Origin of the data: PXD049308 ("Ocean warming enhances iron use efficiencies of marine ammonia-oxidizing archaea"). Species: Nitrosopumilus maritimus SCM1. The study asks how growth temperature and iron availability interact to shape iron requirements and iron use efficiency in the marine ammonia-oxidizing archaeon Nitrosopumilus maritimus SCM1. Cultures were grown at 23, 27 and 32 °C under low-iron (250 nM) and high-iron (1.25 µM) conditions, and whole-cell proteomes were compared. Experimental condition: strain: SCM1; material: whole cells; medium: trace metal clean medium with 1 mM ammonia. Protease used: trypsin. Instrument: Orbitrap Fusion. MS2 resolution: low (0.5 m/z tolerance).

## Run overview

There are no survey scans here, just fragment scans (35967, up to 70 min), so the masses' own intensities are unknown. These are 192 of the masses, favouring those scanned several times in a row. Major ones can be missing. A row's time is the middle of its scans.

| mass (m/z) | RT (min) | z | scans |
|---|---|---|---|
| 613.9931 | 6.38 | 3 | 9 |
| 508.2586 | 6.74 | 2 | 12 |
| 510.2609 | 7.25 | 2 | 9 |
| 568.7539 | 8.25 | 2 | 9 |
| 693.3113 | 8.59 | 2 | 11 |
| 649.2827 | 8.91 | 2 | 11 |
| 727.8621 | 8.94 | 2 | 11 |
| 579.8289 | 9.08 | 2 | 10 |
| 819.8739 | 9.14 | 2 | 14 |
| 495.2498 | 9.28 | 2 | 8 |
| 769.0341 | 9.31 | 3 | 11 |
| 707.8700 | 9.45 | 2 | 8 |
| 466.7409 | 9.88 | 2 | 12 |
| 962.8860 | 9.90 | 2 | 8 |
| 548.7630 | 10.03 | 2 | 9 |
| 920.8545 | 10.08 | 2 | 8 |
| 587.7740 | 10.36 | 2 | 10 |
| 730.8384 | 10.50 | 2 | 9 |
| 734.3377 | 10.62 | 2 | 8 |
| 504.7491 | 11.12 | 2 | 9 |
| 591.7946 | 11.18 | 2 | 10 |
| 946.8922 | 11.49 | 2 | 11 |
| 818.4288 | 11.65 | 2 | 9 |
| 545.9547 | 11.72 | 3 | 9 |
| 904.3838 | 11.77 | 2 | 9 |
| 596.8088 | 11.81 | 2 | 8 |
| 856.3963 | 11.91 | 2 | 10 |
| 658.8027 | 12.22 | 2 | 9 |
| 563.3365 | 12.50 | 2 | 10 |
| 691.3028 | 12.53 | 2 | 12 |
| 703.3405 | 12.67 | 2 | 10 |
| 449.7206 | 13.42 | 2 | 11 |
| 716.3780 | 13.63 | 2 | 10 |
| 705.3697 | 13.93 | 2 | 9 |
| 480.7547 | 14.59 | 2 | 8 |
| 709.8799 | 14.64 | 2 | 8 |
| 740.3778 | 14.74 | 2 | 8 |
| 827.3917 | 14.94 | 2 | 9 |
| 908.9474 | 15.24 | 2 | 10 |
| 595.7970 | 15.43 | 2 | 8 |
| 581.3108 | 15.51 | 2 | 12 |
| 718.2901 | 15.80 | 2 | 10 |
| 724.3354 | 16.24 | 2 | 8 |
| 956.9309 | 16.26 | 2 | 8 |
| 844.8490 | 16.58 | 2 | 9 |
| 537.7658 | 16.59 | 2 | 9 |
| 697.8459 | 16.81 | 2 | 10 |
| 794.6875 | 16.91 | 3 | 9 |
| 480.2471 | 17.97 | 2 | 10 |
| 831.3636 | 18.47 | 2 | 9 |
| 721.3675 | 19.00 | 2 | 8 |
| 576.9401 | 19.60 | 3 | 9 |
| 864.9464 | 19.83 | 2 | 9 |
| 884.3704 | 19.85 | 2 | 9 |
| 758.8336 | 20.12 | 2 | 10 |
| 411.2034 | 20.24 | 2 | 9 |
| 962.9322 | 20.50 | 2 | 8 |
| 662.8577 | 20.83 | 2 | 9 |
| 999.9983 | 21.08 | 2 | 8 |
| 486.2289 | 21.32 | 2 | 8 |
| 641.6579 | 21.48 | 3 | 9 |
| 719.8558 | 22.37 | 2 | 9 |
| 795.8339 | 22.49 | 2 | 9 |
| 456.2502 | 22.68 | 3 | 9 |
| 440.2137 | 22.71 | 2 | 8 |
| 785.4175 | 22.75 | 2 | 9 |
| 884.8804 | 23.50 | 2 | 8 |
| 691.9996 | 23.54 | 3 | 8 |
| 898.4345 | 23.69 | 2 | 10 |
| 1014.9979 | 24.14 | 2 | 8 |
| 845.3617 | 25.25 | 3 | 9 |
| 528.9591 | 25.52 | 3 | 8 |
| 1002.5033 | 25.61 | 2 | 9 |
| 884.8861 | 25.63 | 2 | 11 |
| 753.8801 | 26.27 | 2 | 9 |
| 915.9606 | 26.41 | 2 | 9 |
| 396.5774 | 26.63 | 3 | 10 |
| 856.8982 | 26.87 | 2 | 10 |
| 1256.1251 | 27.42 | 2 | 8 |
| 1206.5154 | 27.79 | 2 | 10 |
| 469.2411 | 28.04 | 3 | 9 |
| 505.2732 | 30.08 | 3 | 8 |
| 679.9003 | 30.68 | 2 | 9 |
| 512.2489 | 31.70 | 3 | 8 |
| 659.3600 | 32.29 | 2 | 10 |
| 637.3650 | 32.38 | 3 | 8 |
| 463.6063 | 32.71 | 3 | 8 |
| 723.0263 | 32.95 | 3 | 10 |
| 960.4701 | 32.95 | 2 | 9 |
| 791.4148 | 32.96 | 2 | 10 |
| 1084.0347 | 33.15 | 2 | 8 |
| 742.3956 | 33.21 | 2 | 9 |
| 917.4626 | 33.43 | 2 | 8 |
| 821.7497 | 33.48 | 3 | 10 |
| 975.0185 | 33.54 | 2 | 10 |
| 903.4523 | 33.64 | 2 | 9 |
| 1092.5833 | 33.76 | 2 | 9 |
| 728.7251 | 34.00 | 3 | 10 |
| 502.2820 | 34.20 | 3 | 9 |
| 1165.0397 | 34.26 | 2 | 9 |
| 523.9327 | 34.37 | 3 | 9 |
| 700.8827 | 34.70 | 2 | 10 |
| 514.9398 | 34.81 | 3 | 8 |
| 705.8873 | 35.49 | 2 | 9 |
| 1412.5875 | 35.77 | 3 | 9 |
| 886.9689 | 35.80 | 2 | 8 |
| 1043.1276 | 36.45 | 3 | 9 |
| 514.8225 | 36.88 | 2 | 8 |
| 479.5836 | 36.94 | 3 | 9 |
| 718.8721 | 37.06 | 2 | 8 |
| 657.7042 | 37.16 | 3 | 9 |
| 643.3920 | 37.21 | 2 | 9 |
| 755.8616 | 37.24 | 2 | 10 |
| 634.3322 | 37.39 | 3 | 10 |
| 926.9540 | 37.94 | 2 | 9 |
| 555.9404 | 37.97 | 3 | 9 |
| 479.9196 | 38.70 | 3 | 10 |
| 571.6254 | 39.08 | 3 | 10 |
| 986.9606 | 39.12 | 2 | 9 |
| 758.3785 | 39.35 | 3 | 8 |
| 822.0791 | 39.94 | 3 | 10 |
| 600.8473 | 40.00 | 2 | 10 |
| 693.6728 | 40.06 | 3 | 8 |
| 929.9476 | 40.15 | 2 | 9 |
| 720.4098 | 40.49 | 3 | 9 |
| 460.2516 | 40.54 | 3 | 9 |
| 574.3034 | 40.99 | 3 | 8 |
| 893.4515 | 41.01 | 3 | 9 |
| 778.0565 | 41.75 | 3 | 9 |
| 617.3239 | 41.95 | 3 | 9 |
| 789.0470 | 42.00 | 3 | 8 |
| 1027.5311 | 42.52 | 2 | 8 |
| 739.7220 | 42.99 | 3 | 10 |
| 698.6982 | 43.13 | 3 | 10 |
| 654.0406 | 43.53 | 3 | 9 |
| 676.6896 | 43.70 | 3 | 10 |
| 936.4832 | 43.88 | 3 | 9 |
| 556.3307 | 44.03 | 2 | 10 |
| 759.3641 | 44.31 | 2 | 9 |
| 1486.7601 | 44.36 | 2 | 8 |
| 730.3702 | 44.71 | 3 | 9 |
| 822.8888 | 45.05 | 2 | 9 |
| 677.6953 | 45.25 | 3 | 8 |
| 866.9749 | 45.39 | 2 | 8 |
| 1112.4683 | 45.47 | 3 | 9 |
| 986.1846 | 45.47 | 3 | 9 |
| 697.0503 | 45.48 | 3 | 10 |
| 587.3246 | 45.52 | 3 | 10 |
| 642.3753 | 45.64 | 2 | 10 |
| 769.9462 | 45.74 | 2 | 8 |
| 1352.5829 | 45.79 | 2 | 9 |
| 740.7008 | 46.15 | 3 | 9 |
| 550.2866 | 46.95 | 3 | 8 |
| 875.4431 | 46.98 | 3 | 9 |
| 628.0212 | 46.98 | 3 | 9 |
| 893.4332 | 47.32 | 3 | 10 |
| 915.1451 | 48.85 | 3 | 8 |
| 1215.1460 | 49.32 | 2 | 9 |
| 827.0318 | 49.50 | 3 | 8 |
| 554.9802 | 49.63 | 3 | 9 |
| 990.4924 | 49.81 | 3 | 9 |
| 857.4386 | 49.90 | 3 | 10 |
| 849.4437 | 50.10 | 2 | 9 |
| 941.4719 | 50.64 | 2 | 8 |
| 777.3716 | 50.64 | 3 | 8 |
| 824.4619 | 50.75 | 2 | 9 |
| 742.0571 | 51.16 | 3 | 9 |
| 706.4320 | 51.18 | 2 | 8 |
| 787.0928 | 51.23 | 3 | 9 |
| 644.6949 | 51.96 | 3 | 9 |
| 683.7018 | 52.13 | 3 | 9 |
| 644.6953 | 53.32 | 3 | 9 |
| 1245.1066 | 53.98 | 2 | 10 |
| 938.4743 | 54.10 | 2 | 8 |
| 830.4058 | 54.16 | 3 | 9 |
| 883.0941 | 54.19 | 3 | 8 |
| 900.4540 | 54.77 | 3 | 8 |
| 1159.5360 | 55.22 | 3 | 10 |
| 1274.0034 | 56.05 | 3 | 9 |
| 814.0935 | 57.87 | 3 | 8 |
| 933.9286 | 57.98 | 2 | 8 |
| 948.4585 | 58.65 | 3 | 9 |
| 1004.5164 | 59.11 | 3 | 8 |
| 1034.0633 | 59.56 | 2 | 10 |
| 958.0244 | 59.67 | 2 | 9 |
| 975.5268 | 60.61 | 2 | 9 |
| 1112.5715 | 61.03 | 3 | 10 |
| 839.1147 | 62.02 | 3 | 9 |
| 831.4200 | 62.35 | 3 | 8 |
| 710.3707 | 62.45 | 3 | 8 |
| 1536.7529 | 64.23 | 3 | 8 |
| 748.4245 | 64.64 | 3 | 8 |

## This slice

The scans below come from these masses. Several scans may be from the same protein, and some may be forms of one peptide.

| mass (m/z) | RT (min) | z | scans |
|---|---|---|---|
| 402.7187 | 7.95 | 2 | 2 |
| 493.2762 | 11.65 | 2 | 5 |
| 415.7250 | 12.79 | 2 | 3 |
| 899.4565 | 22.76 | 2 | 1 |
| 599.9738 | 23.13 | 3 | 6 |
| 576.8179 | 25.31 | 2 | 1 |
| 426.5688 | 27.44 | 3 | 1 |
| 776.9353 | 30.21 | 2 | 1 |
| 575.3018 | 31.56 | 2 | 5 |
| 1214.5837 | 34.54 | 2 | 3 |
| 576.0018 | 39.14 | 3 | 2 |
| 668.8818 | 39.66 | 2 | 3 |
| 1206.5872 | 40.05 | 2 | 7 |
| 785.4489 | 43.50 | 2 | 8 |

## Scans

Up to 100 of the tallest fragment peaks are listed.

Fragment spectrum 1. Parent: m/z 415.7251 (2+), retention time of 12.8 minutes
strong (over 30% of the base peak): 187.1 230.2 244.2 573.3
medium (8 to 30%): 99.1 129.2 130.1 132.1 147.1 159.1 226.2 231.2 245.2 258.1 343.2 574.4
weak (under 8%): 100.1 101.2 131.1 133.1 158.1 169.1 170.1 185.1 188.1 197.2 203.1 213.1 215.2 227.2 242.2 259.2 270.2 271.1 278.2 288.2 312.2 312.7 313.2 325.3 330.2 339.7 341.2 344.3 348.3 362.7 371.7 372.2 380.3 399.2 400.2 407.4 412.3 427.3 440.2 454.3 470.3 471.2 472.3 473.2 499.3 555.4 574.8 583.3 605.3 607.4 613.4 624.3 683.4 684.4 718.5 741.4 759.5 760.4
Suggested sequence: AWTEVPK (99%)
From: Elongation factor 2 (fusA, A9A4F5)
Identified fragments: y1-H2O (129.2), y1-NH3 (130.1), y1 (147.1), imm(W) (159.1), y2-H2O (226.2), a2 (230.2), y2 (244.2), b2 (258.1), y3 (343.2), y4-H2O (454.3), y4 (472.3), y4 13C (473.2), y5 (573.3), y5 13C (574.4), y6 (759.5), y6 13C (760.4)

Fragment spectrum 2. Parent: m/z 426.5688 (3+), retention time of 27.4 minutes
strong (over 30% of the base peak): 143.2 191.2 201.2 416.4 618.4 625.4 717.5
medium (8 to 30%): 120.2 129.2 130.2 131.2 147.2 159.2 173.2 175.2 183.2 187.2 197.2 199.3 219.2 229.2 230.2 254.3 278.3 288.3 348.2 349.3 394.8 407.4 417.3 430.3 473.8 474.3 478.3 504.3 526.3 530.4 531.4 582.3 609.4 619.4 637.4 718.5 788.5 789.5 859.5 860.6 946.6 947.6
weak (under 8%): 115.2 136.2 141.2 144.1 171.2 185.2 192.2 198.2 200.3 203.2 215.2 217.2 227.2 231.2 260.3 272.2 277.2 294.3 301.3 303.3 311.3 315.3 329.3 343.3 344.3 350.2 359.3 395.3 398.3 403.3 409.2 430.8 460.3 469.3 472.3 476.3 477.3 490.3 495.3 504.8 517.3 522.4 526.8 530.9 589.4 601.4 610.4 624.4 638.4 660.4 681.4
Suggested sequence: SMLSAAVSDIRK (99%)
From: Elongation factor 2 (fusA, A9A4F5)
Identified fragments: y1 (147.2), a2 (191.2), b2 (219.2), y2 (303.3), y6++ (359.3), y7++ (394.8), y3 (416.4), y3 13C (417.3), y8++ (430.3), y9++ (473.8), b5 (490.3), y10++ (530.4), y4 (531.4), y5-NH3 (601.4), y5 (618.4), y5 13C (619.4), b7 (660.4), y6 (717.5), y6 13C (718.5), y7 (788.5), y7 13C (789.5), y8 (859.5), y8 13C (860.6), y9 (946.6), y9 13C (947.6)

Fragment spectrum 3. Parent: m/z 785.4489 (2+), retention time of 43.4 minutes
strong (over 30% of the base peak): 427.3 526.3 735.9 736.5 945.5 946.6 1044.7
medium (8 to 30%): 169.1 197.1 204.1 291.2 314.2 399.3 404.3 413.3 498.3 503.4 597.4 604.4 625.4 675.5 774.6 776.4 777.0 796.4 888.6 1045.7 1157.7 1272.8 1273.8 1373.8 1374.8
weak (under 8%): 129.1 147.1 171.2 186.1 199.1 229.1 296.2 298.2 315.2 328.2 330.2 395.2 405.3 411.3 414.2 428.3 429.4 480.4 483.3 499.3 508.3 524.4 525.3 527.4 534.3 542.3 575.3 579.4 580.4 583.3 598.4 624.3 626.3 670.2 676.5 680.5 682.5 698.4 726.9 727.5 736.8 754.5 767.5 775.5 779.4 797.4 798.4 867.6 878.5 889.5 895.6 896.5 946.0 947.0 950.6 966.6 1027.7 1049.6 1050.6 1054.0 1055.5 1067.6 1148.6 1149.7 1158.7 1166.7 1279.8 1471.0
Suggested sequence: VPTDLVGNVATVLSGK (99%)
From: Elongation factor 2 (fusA, A9A4F5)
Identified fragments: y1-H2O (129.1), y1 (147.1), a2 (169.1), b2 (197.1), y2 (204.1), y3 (291.2), b3 (298.2), b4-H2O (395.2), y4 (404.3), y4 13C (405.3), b4 (413.3), b4 13C (414.2), a5 (498.3), y5 (503.4), b5-H2O (508.3), b5 (526.3), b5 13C (527.4), y12++ (579.4), a6 (597.4), y6 (604.4), b6 (625.4), b6 13C (626.3), y7 (675.5), y7 13C (676.5), b7 (682.5), y15++ (735.9), y8 (774.6), y8 13C (775.5), p-H2O++ (776.4), b8-NH3 (779.4), b8 (796.4), b8 13C (797.4), a9 (867.6), b9-NH3 (878.5), y9 (888.6), y9 13C (889.5), b9 (895.6), b9 13C (896.5), y10 (945.5), b10 (966.6), y11-NH3 (1027.7), y11 (1044.7), y11 13C (1045.7), b11-H2O (1049.6), b11 (1067.6), y12 (1157.7), y12 13C (1158.7), b12 (1166.7), y13 (1272.8), y13 13C (1273.8), b13 (1279.8), y14 (1373.8), y14 13C (1374.8), y15 (1471.0)

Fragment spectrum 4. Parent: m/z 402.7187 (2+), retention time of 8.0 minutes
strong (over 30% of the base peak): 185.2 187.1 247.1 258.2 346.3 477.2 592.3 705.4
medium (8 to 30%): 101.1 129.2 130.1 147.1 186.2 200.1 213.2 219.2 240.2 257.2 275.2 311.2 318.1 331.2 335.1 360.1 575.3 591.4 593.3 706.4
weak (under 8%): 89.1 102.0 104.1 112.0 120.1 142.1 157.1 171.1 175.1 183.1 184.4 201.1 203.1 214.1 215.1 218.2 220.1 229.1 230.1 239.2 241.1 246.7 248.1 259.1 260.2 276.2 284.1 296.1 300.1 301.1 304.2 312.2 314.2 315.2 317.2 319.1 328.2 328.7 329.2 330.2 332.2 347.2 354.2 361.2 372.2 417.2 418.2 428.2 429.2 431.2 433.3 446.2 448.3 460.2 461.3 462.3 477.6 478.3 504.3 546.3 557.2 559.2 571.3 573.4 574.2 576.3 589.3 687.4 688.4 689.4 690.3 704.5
Suggested sequence: VLDMAQK (99%)
From: Elongation factor 2 (fusA, A9A4F5)
Identified fragments: imm(M) (104.1), y1-H2O (129.2), y1 (147.1), a2 (185.2), b2 (213.2), y2-H2O (257.2), y2-NH3 (258.2), y2 (275.2), a3 (300.1), b3-NH3 (311.2), y3 (346.3), a4 (431.2), y4-NH3 (460.2), y4-NH3 13C (461.3), y4 (477.2), y5-NH3 (575.3), y5-NH3 13C (576.3), y5 (592.3), y5 13C (593.3), y6-H2O (687.4), y6-NH3 (688.4), y6-NH3 13C (689.4), y6 (705.4), y6 13C (706.4)

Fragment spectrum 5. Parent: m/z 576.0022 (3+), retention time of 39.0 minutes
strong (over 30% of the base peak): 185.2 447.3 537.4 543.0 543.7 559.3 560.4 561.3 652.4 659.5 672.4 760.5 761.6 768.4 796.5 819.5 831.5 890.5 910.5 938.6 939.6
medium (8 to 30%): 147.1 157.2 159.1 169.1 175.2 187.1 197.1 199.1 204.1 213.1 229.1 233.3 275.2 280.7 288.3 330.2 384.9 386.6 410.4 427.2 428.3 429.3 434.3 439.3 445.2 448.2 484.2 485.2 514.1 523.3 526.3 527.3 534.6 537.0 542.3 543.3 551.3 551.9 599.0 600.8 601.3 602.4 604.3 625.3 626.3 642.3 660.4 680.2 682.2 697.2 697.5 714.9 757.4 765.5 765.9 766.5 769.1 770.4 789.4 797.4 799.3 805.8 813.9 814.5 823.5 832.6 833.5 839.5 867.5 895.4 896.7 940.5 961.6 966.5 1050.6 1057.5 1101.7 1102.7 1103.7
Against scan 3, the neutral mass is about 156.10 Da heavier. Shared peaks include that scan's b2, b5, b6, b8, b9 and b10. Shifted by that mass: that scan's y3 to 447.3 (y4 here), y4 to 560.4 (y5 here), y5 to 659.5 (y6 here), y6 to 760.5 (y7 here), y7 to 831.5 (y8 here).
Suggested sequence: VPTDLVGNVATVLSGKR (99%)
From: Elongation factor 2 (fusA, A9A4F5)
Identified fragments: y1-H2O (157.2), a2 (169.1), y1 (175.2), b2 (197.1), y4 (447.3), y4 13C (448.2), b5 (526.3), b11++ (534.6), y5-NH3 or y16+++ (543.3), y11++ (551.3), y5 (560.4), y5 13C (561.3), y12++ (600.8), b6 (625.3), y6 (659.5), y6 13C (660.4), y14++ (714.9), y7 (760.5), y7 13C (761.6), y15++ (765.5), b8 (796.5), b8 13C (797.4), y16++ (813.9), y8 (831.5), y8 13C (832.6), b9 (895.4), b10 (966.5), y11 (1101.7)

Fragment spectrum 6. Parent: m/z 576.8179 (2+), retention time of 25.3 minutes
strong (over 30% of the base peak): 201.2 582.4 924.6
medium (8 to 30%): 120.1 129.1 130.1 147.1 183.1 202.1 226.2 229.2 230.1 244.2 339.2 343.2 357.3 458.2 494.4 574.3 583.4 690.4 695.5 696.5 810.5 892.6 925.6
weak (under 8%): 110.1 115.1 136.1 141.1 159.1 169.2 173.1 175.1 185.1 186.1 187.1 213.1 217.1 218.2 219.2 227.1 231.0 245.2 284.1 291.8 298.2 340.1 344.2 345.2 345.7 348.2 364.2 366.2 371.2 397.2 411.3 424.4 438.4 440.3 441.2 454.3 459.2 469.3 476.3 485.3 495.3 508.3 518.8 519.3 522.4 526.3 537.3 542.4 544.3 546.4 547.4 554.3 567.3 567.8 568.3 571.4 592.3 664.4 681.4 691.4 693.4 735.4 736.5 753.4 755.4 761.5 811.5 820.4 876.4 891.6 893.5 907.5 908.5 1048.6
Suggested sequence: DINDIPQLPK (99%)
From: Ribosomal RNA large subunit methyltransferase N (rlmN, A9A3L9)
Identified fragments: y1-H2O (129.1), y1 (147.1), a2 (201.2), y2-H2O (226.2), b2 (229.2), y2 (244.2), y3-H2O (339.2), b3 (343.2), y3 (357.3), b4-H2O (440.3), b4 (458.2), b4 13C (459.2), y4 (485.3), b5-NH3 (554.3), b5 (571.4), y5 (582.4), y5 13C (583.4), y6 (695.5), y6 13C (696.5), y7 (810.5), y7 13C (811.5), b8-H2O (891.6), b8-NH3 (892.6), b8-NH3 13C (893.5), y8-NH3 (907.5), y8-NH3 13C (908.5), y8 (924.6), y8 13C (925.6)

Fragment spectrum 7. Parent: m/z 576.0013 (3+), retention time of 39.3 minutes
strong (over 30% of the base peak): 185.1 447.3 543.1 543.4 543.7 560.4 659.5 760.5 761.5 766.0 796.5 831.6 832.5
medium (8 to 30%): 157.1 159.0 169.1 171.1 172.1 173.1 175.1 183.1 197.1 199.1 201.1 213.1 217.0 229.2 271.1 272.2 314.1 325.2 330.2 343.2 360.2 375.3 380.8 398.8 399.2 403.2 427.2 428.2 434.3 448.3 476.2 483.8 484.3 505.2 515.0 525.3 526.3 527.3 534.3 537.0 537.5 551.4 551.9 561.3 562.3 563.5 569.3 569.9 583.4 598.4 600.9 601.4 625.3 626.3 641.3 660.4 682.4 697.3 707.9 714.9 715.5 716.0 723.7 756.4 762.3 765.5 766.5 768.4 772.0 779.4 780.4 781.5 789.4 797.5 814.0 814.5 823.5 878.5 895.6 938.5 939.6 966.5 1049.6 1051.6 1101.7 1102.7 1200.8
The same precursor as scan 5 and at about the same time. The peaks in common include scan 5's y7, y8, y11, y11++, y12++, y14++, y15++ and y16++.
Suggested sequence: VPTDLVGNVATVLSGKR (99%)
From: Elongation factor 2 (fusA, A9A4F5)
Identified fragments: a2 (169.1), y1 (175.1), b2 (197.1), y3 (360.2), b8++ (398.8), y4 (447.3), b10++ (483.8), b5 (526.3), b5 13C (527.3), b11++ (534.3), y16+++ (543.1), y11++ (551.4), y5 (560.4), y5 13C (561.3), y12++ (600.9), b6 (625.3), y6 (659.5), y6 13C (660.4), b7 (682.4), y14++ (714.9), y7 (760.5), y7 13C (761.5), y15++ (765.5), b8 (796.5), b8 13C (797.5), y16++ (814.0), y8 (831.6), y8 13C (832.5), b9 (895.6), b10 (966.5), b11-H2O (1049.6), y11 (1101.7), y11 13C (1102.7), y12 (1200.8)

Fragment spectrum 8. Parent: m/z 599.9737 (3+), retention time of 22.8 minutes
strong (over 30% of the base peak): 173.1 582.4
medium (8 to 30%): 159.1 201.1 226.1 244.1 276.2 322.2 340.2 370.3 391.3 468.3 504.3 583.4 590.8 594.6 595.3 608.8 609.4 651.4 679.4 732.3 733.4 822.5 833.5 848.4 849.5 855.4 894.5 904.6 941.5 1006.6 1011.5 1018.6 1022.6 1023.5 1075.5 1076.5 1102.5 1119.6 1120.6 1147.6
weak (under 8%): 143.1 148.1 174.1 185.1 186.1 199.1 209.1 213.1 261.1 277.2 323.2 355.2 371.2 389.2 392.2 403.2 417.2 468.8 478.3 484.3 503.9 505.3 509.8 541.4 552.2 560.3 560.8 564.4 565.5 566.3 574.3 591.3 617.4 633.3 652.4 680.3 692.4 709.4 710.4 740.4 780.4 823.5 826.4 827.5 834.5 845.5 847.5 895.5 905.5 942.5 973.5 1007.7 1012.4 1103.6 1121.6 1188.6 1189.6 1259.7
Suggested sequence: KGLAPDPPGANEFIDKE (99%)
From: Elongation factor 2 (fusA, A9A4F5)
Identified fragments: y1 (148.1), y2 (276.2), b7++ (340.2), b4 (370.3), b4 13C (371.2), y3 (391.3), y3 13C (392.2), y4 (504.3), y4 13C (505.3), b11++ (509.8), y10++ (560.3), b6-H2O (564.4), b12++ (574.3), b6 (582.4), b6 13C (583.4), y11++ (608.8), y5 (651.4), y5 13C (652.4), b7 (679.4), b7 13C (680.3), y6 (780.4), b9 (833.5), b9 13C (834.5), y7 (894.5), y7 13C (895.5), b10 (904.6), b10 13C (905.5), b11 (1018.6), y9 (1022.6), y10 (1119.6), y10 13C (1120.6), b12 (1147.6)

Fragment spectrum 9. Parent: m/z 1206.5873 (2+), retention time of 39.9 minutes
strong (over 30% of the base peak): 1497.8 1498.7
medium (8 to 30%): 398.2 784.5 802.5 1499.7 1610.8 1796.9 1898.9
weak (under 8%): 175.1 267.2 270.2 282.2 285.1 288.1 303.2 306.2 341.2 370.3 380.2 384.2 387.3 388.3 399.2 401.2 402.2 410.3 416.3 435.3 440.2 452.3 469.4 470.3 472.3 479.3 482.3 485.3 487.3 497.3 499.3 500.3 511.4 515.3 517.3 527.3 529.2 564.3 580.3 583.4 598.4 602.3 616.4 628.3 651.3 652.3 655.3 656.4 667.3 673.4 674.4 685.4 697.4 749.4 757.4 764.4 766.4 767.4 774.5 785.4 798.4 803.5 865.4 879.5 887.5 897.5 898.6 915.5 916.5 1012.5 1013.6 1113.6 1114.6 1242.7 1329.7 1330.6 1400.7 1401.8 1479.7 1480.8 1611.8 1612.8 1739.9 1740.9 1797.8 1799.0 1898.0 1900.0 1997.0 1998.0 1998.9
Suggested sequence: GASSIVTGEIPASETFTLSEEMR (99%)
From: Elongation factor 2 (fusA, A9A4F5)
Identified fragments: b4-H2O (285.1), y2-H2O (288.1), b4 (303.2), y2 (306.2), a5 (388.3), b5-H2O (398.2), b5 (416.3), y3 (435.3), a6 (487.3), b6-H2O (497.3), b6 (515.3), y4 (564.3), b7-H2O (598.4), b7 (616.4), y5 (651.3), y5 13C (652.3), b8-H2O (655.3), b8 (673.4), y13++ (749.4), y6 (764.4), a9 (774.5), b9-H2O (784.5), b9 (802.5), b9 13C (803.5), y7 (865.4), a10 (887.5), b10-H2O (897.5), b10-H2O 13C (898.6), b10 (915.5), b10 13C (916.5), y9 (1113.6), y9 13C (1114.6), y10 (1242.7), y11 (1329.7), y11 13C (1330.6), y13-H2O (1479.7), y13 (1497.8), y13 13C (1498.7), y14 (1610.8), y14 13C (1611.8), y15 (1739.9), y15 13C (1740.9), y16 (1796.9), y16 13C (1797.8), y17 (1898.0), y17 13C (1898.9), y18 (1997.0), y18 13C (1998.0)

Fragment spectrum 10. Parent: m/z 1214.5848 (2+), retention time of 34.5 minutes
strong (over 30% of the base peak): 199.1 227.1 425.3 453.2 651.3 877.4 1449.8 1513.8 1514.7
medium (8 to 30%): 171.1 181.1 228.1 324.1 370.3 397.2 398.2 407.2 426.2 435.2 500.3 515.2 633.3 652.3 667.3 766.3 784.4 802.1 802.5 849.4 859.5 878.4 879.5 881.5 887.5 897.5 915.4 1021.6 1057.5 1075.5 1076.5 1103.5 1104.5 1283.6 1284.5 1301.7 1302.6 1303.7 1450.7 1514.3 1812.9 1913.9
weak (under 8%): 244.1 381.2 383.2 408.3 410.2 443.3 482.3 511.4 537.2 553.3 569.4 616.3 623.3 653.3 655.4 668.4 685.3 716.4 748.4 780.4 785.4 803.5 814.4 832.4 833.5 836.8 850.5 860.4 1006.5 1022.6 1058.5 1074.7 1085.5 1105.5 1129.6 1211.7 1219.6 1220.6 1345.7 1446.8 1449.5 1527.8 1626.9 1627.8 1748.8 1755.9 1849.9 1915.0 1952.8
Relative to scan 9, the neutral mass is about 16.00 Da heavier. Shared peaks include scan 9's b6, b7, b9 and b10. Shifted by that mass: that scan's y5 to 667.3, y6 to 780.4, y7 to 881.5, y9 to 1129.6, y11 to 1345.7.
Suggested sequence: GASSIVTGEIPASETFTLSEEM(+15.99)R (90%)
From: Elongation factor 2 (fusA, A9A4F5)
Identified fragments: b5-H2O (398.2), b6 (515.2), b7 (616.3), b8-H2O (655.4), y5 (667.3), y6 (780.4), b9-H2O (784.4), b9-H2O 13C (785.4), b9 (802.5), b9 13C (803.5), y7 (881.5), a10 (887.5), b10-H2O (897.5), b10 (915.4), y9 (1129.6), y11 (1345.7), y13 (1513.8), y14 (1626.9), y15 (1755.9), y16 (1812.9), y17 (1913.9), y17 13C (1915.0)

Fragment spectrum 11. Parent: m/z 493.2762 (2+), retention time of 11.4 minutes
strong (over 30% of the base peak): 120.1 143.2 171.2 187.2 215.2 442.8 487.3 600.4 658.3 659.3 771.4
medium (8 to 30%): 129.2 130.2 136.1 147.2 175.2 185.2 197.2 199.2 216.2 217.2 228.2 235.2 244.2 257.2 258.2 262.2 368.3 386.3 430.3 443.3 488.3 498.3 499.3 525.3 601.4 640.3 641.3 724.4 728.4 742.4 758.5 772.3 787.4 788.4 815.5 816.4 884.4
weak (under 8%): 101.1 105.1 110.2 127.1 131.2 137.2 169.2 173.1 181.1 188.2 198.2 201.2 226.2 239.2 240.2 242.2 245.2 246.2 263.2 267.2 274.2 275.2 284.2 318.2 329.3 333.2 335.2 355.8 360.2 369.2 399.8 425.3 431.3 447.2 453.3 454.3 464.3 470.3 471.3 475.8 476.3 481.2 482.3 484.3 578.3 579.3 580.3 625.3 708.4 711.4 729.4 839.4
Suggested sequence: GLSQLGPASR (99%)
From: Elongation factor 2 (fusA, A9A4F5)
Identified fragments: a2 (143.2), b2 (171.2), y1 (175.2), b3-H2O (240.2), y2-H2O or y5++ (244.2), b3 (258.2), y2 (262.2), y3 (333.2), b4-H2O (368.3), b4 (386.3), y4 (430.3), y4 13C (431.3), y5-NH3 (470.3), b5-H2O (481.2), b5-NH3 (482.3), y5 (487.3), y5 13C (488.3), y6 (600.4), y6 13C (601.4), y7-NH3 (711.4), b8 (724.4), y7 (728.4), y7 13C (729.4), y8 (815.5), y8 13C (816.4)

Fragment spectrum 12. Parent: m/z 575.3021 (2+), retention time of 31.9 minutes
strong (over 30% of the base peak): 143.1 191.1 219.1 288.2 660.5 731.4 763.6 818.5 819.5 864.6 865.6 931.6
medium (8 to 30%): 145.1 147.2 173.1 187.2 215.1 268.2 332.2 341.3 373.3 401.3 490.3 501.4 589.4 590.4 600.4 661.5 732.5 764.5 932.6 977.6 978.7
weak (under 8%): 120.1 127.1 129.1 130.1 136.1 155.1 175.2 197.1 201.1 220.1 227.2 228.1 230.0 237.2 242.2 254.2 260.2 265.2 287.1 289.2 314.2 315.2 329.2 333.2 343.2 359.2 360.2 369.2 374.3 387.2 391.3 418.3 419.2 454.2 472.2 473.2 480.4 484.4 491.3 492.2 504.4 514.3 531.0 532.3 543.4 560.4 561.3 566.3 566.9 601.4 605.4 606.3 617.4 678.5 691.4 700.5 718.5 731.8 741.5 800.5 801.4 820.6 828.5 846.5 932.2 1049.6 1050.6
Against scan 2, the neutral mass is about 128.09 Da lighter. Shared peaks include that scan's b2. Moved by the same mass: scan 2's y2 to 175.2 (y1 here), y3 to 288.2 (y2 here), y6 to 589.4 (y5 here), y7 to 660.5 (y6 here), y8 to 731.4 (y7 here).
Suggested sequence: SMLSAAVSDIR (99%)
From: Elongation factor 2 (fusA, A9A4F5)
Identified fragments: y1 (175.2), a2 (191.1), b2-H2O (201.1), b2 (219.1), y2 (288.2), b3-H2O (314.2), b3 (332.2), a4 (391.3), b4-H2O (401.3), b4 (419.2), y4 or b5 (490.3), b6-H2O (543.4), b6 (561.3), y5 (589.4), y5 13C (590.4), y6 (660.5), y6 13C (661.5), y7 (731.4), y8-H2O (800.5), y8 (818.5), y8 13C (819.5), y9 (931.6)

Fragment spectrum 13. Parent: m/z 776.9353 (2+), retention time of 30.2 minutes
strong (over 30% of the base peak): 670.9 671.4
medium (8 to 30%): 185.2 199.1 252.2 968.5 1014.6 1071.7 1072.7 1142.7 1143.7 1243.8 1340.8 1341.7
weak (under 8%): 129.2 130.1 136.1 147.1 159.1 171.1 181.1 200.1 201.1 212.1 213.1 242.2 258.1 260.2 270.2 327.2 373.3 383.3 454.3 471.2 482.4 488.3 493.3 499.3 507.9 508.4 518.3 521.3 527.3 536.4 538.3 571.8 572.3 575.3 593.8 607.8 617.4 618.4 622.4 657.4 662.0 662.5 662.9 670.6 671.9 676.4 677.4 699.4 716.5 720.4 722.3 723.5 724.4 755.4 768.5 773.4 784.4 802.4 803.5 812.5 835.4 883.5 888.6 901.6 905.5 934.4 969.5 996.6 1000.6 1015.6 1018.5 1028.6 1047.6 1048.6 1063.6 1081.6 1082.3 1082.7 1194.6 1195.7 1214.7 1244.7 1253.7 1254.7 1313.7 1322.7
Suggested sequence: LVPTAGPNSVEDIIK (99%)
From: Ribosomal RNA large subunit methyltransferase N (rlmN, A9A3L9)
Identified fragments: y1-H2O (129.2), y1 (147.1), a2 (185.2), b2 (213.1), y2 (260.2), y3 (373.3), b5 (482.4), y4 (488.3), y9++ (507.9), y10++ (536.4), y11++ (571.8), y5 (617.4), y12++ (622.4), y13++ (670.9), y6 (716.5), y7 (803.5), y9 (1014.6), y9 13C (1015.6), b11-H2O (1047.6), y10 (1071.7), y10 13C (1072.7), y11 (1142.7), y11 13C (1143.7), y12 (1243.8), y12 13C (1244.7), y13 (1340.8), y13 13C (1341.7)

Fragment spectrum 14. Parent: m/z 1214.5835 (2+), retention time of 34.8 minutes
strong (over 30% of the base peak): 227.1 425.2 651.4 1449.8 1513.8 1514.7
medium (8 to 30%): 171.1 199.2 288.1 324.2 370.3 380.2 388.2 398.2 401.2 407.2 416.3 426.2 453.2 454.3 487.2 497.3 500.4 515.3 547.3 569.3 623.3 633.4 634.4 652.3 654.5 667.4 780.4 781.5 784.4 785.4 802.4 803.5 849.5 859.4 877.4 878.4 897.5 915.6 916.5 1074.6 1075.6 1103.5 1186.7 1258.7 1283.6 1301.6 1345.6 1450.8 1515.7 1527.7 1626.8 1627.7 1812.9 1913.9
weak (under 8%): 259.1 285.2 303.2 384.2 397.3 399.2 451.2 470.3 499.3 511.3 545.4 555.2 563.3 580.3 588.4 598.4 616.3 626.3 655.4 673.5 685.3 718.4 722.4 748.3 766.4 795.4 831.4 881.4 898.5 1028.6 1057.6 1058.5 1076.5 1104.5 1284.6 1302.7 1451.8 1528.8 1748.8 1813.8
The same precursor as scan 10 and at about the same time. Recurring here: scan 10's y5, y6, y7, y11, y13, y14, y16 and y17.
Suggested sequence: GASSIVTGEIPASETFTLSEEM(+15.99)R (99%)
From: Elongation factor 2 (fusA, A9A4F5)
Identified fragments: b3-NH3 (199.2), b4-H2O (285.2), b4 (303.2), a5 (388.2), b5-H2O (398.2), b5-H2O 13C (399.2), b5 (416.3), y3 (451.2), b6-H2O (497.3), b6 (515.3), y4-NH3 (563.3), y4 (580.3), a7 (588.4), b7-H2O (598.4), b7 (616.3), y5 (667.4), b8 (673.5), y6 (780.4), b9-H2O (784.4), b9 (802.4), b9 13C (803.5), y7 (881.4), b10-H2O (897.5), b10-H2O 13C (898.5), b10 (915.6), y8 (1028.6), y10 (1258.7), y11 (1345.6), y13 (1513.8), y13 13C (1514.7), y14 (1626.8), y14 13C (1627.7), y16 (1812.9), y16 13C (1813.8), y17 (1913.9)

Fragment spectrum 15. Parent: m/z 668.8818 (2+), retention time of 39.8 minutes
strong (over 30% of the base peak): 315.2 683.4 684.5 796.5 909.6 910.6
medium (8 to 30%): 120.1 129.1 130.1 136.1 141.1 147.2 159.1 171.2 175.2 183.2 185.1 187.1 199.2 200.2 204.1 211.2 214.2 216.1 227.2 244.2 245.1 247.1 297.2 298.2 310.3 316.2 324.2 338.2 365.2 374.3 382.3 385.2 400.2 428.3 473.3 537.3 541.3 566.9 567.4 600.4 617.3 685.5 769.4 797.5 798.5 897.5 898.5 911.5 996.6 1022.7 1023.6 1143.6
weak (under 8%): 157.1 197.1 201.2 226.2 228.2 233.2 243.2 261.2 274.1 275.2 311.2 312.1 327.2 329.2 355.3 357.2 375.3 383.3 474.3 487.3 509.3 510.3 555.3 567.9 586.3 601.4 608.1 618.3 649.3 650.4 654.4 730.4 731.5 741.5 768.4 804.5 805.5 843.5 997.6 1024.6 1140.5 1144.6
Suggested sequence: ADQILLPLYYK (99%)
From: Ribosomal RNA large subunit methyltransferase N (rlmN, A9A3L9)
Identified fragments: y1-H2O (129.1), imm(Y) (136.1), y1 (147.2), a2 (159.1), b2 (187.1), b3-H2O (297.2), y2 (310.3), b3 (315.2), a4 (400.2), b4 (428.3), y3 (473.3), y3 13C (474.3), b5 (541.3), y4 (586.3), b6 (654.4), y5 (683.4), y5 13C (684.5), y6 (796.5), y6 13C (797.5), y7 (909.6), y7 13C (910.6), y8 (1022.7)

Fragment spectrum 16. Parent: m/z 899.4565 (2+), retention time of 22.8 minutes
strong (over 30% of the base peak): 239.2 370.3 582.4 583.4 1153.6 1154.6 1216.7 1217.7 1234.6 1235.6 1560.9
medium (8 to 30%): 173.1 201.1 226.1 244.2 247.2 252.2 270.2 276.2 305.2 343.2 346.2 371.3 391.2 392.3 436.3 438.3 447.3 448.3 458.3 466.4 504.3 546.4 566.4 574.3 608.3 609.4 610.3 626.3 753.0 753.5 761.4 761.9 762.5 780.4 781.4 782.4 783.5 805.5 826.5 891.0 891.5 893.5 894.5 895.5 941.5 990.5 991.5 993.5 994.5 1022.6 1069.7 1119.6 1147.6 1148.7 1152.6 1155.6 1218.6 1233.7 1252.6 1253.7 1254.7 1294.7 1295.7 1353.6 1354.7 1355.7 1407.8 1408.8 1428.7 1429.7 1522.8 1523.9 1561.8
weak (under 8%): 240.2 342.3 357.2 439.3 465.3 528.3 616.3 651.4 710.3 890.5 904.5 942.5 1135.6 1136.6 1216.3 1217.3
Same neutral mass as scan 8, at another charge and at about the same time. The peaks in common include that scan's y2, y3, y4, y5, y6, y7, y9 and y10.
Suggested sequence: KGLAPDPPGANEFIDKE (95%)
From: Elongation factor 2 (fusA, A9A4F5)
Identified fragments: y2 (276.2), a4 (342.3), b4 (370.3), y3 (391.2), y4 (504.3), b6 (582.4), b6 13C (583.4), y5 (651.4), y6-H2O (762.5), y6 (780.4), a9 (805.5), p-H2O++ (890.5), y7 (894.5), y7 13C (895.5), b10 (904.5), y9 (1022.6), y10 (1119.6), b12 (1147.6), b12 13C (1148.7), y11 (1216.7), b13 (1294.7), b14 (1407.8), b14 13C (1408.8), y13 (1428.7), b15 (1522.8), b15 13C (1523.9)

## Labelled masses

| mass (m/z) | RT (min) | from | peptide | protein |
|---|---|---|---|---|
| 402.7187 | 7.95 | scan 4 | VLDMAQK | fusA |
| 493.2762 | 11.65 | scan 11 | GLSQLGPASR | fusA |
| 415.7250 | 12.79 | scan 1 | AWTEVPK | fusA |
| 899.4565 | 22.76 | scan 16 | KGLAPDPPGANEFIDKE | fusA |
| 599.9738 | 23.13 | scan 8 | KGLAPDPPGANEFIDKE | fusA |
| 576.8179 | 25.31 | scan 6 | DINDIPQLPK | rlmN |
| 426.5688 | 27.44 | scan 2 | SMLSAAVSDIRK | fusA |
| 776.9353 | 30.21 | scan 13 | LVPTAGPNSVEDIIK | rlmN |
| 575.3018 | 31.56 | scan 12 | SMLSAAVSDIR | fusA |
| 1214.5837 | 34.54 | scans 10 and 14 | GASSIVTGEIPASETFTLSEEM(+15.99)R | fusA |
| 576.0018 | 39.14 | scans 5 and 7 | VPTDLVGNVATVLSGKR | fusA |
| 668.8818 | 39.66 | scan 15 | ADQILLPLYYK | rlmN |
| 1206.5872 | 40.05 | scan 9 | GASSIVTGEIPASETFTLSEEMR | fusA |
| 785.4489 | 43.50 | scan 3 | VPTDLVGNVATVLSGK | fusA |

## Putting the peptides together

- Scans 1, 2, 3, 4, 5, 7, 8, 9, 10, 11, 12, 14 and 16: 9 peptides of Elongation factor 2 (fusA, A9A4F5). These scans cover residues 597-606, 631-647, 650-679, 694-712 and 714-730 of its 730 residues.
- Scans 6, 13 and 15: 3 peptides of Ribosomal RNA large subunit methyltransferase N (rlmN, A9A3L9). These scans cover residues 26-36, 40-49 and 236-250 of its 351 residues.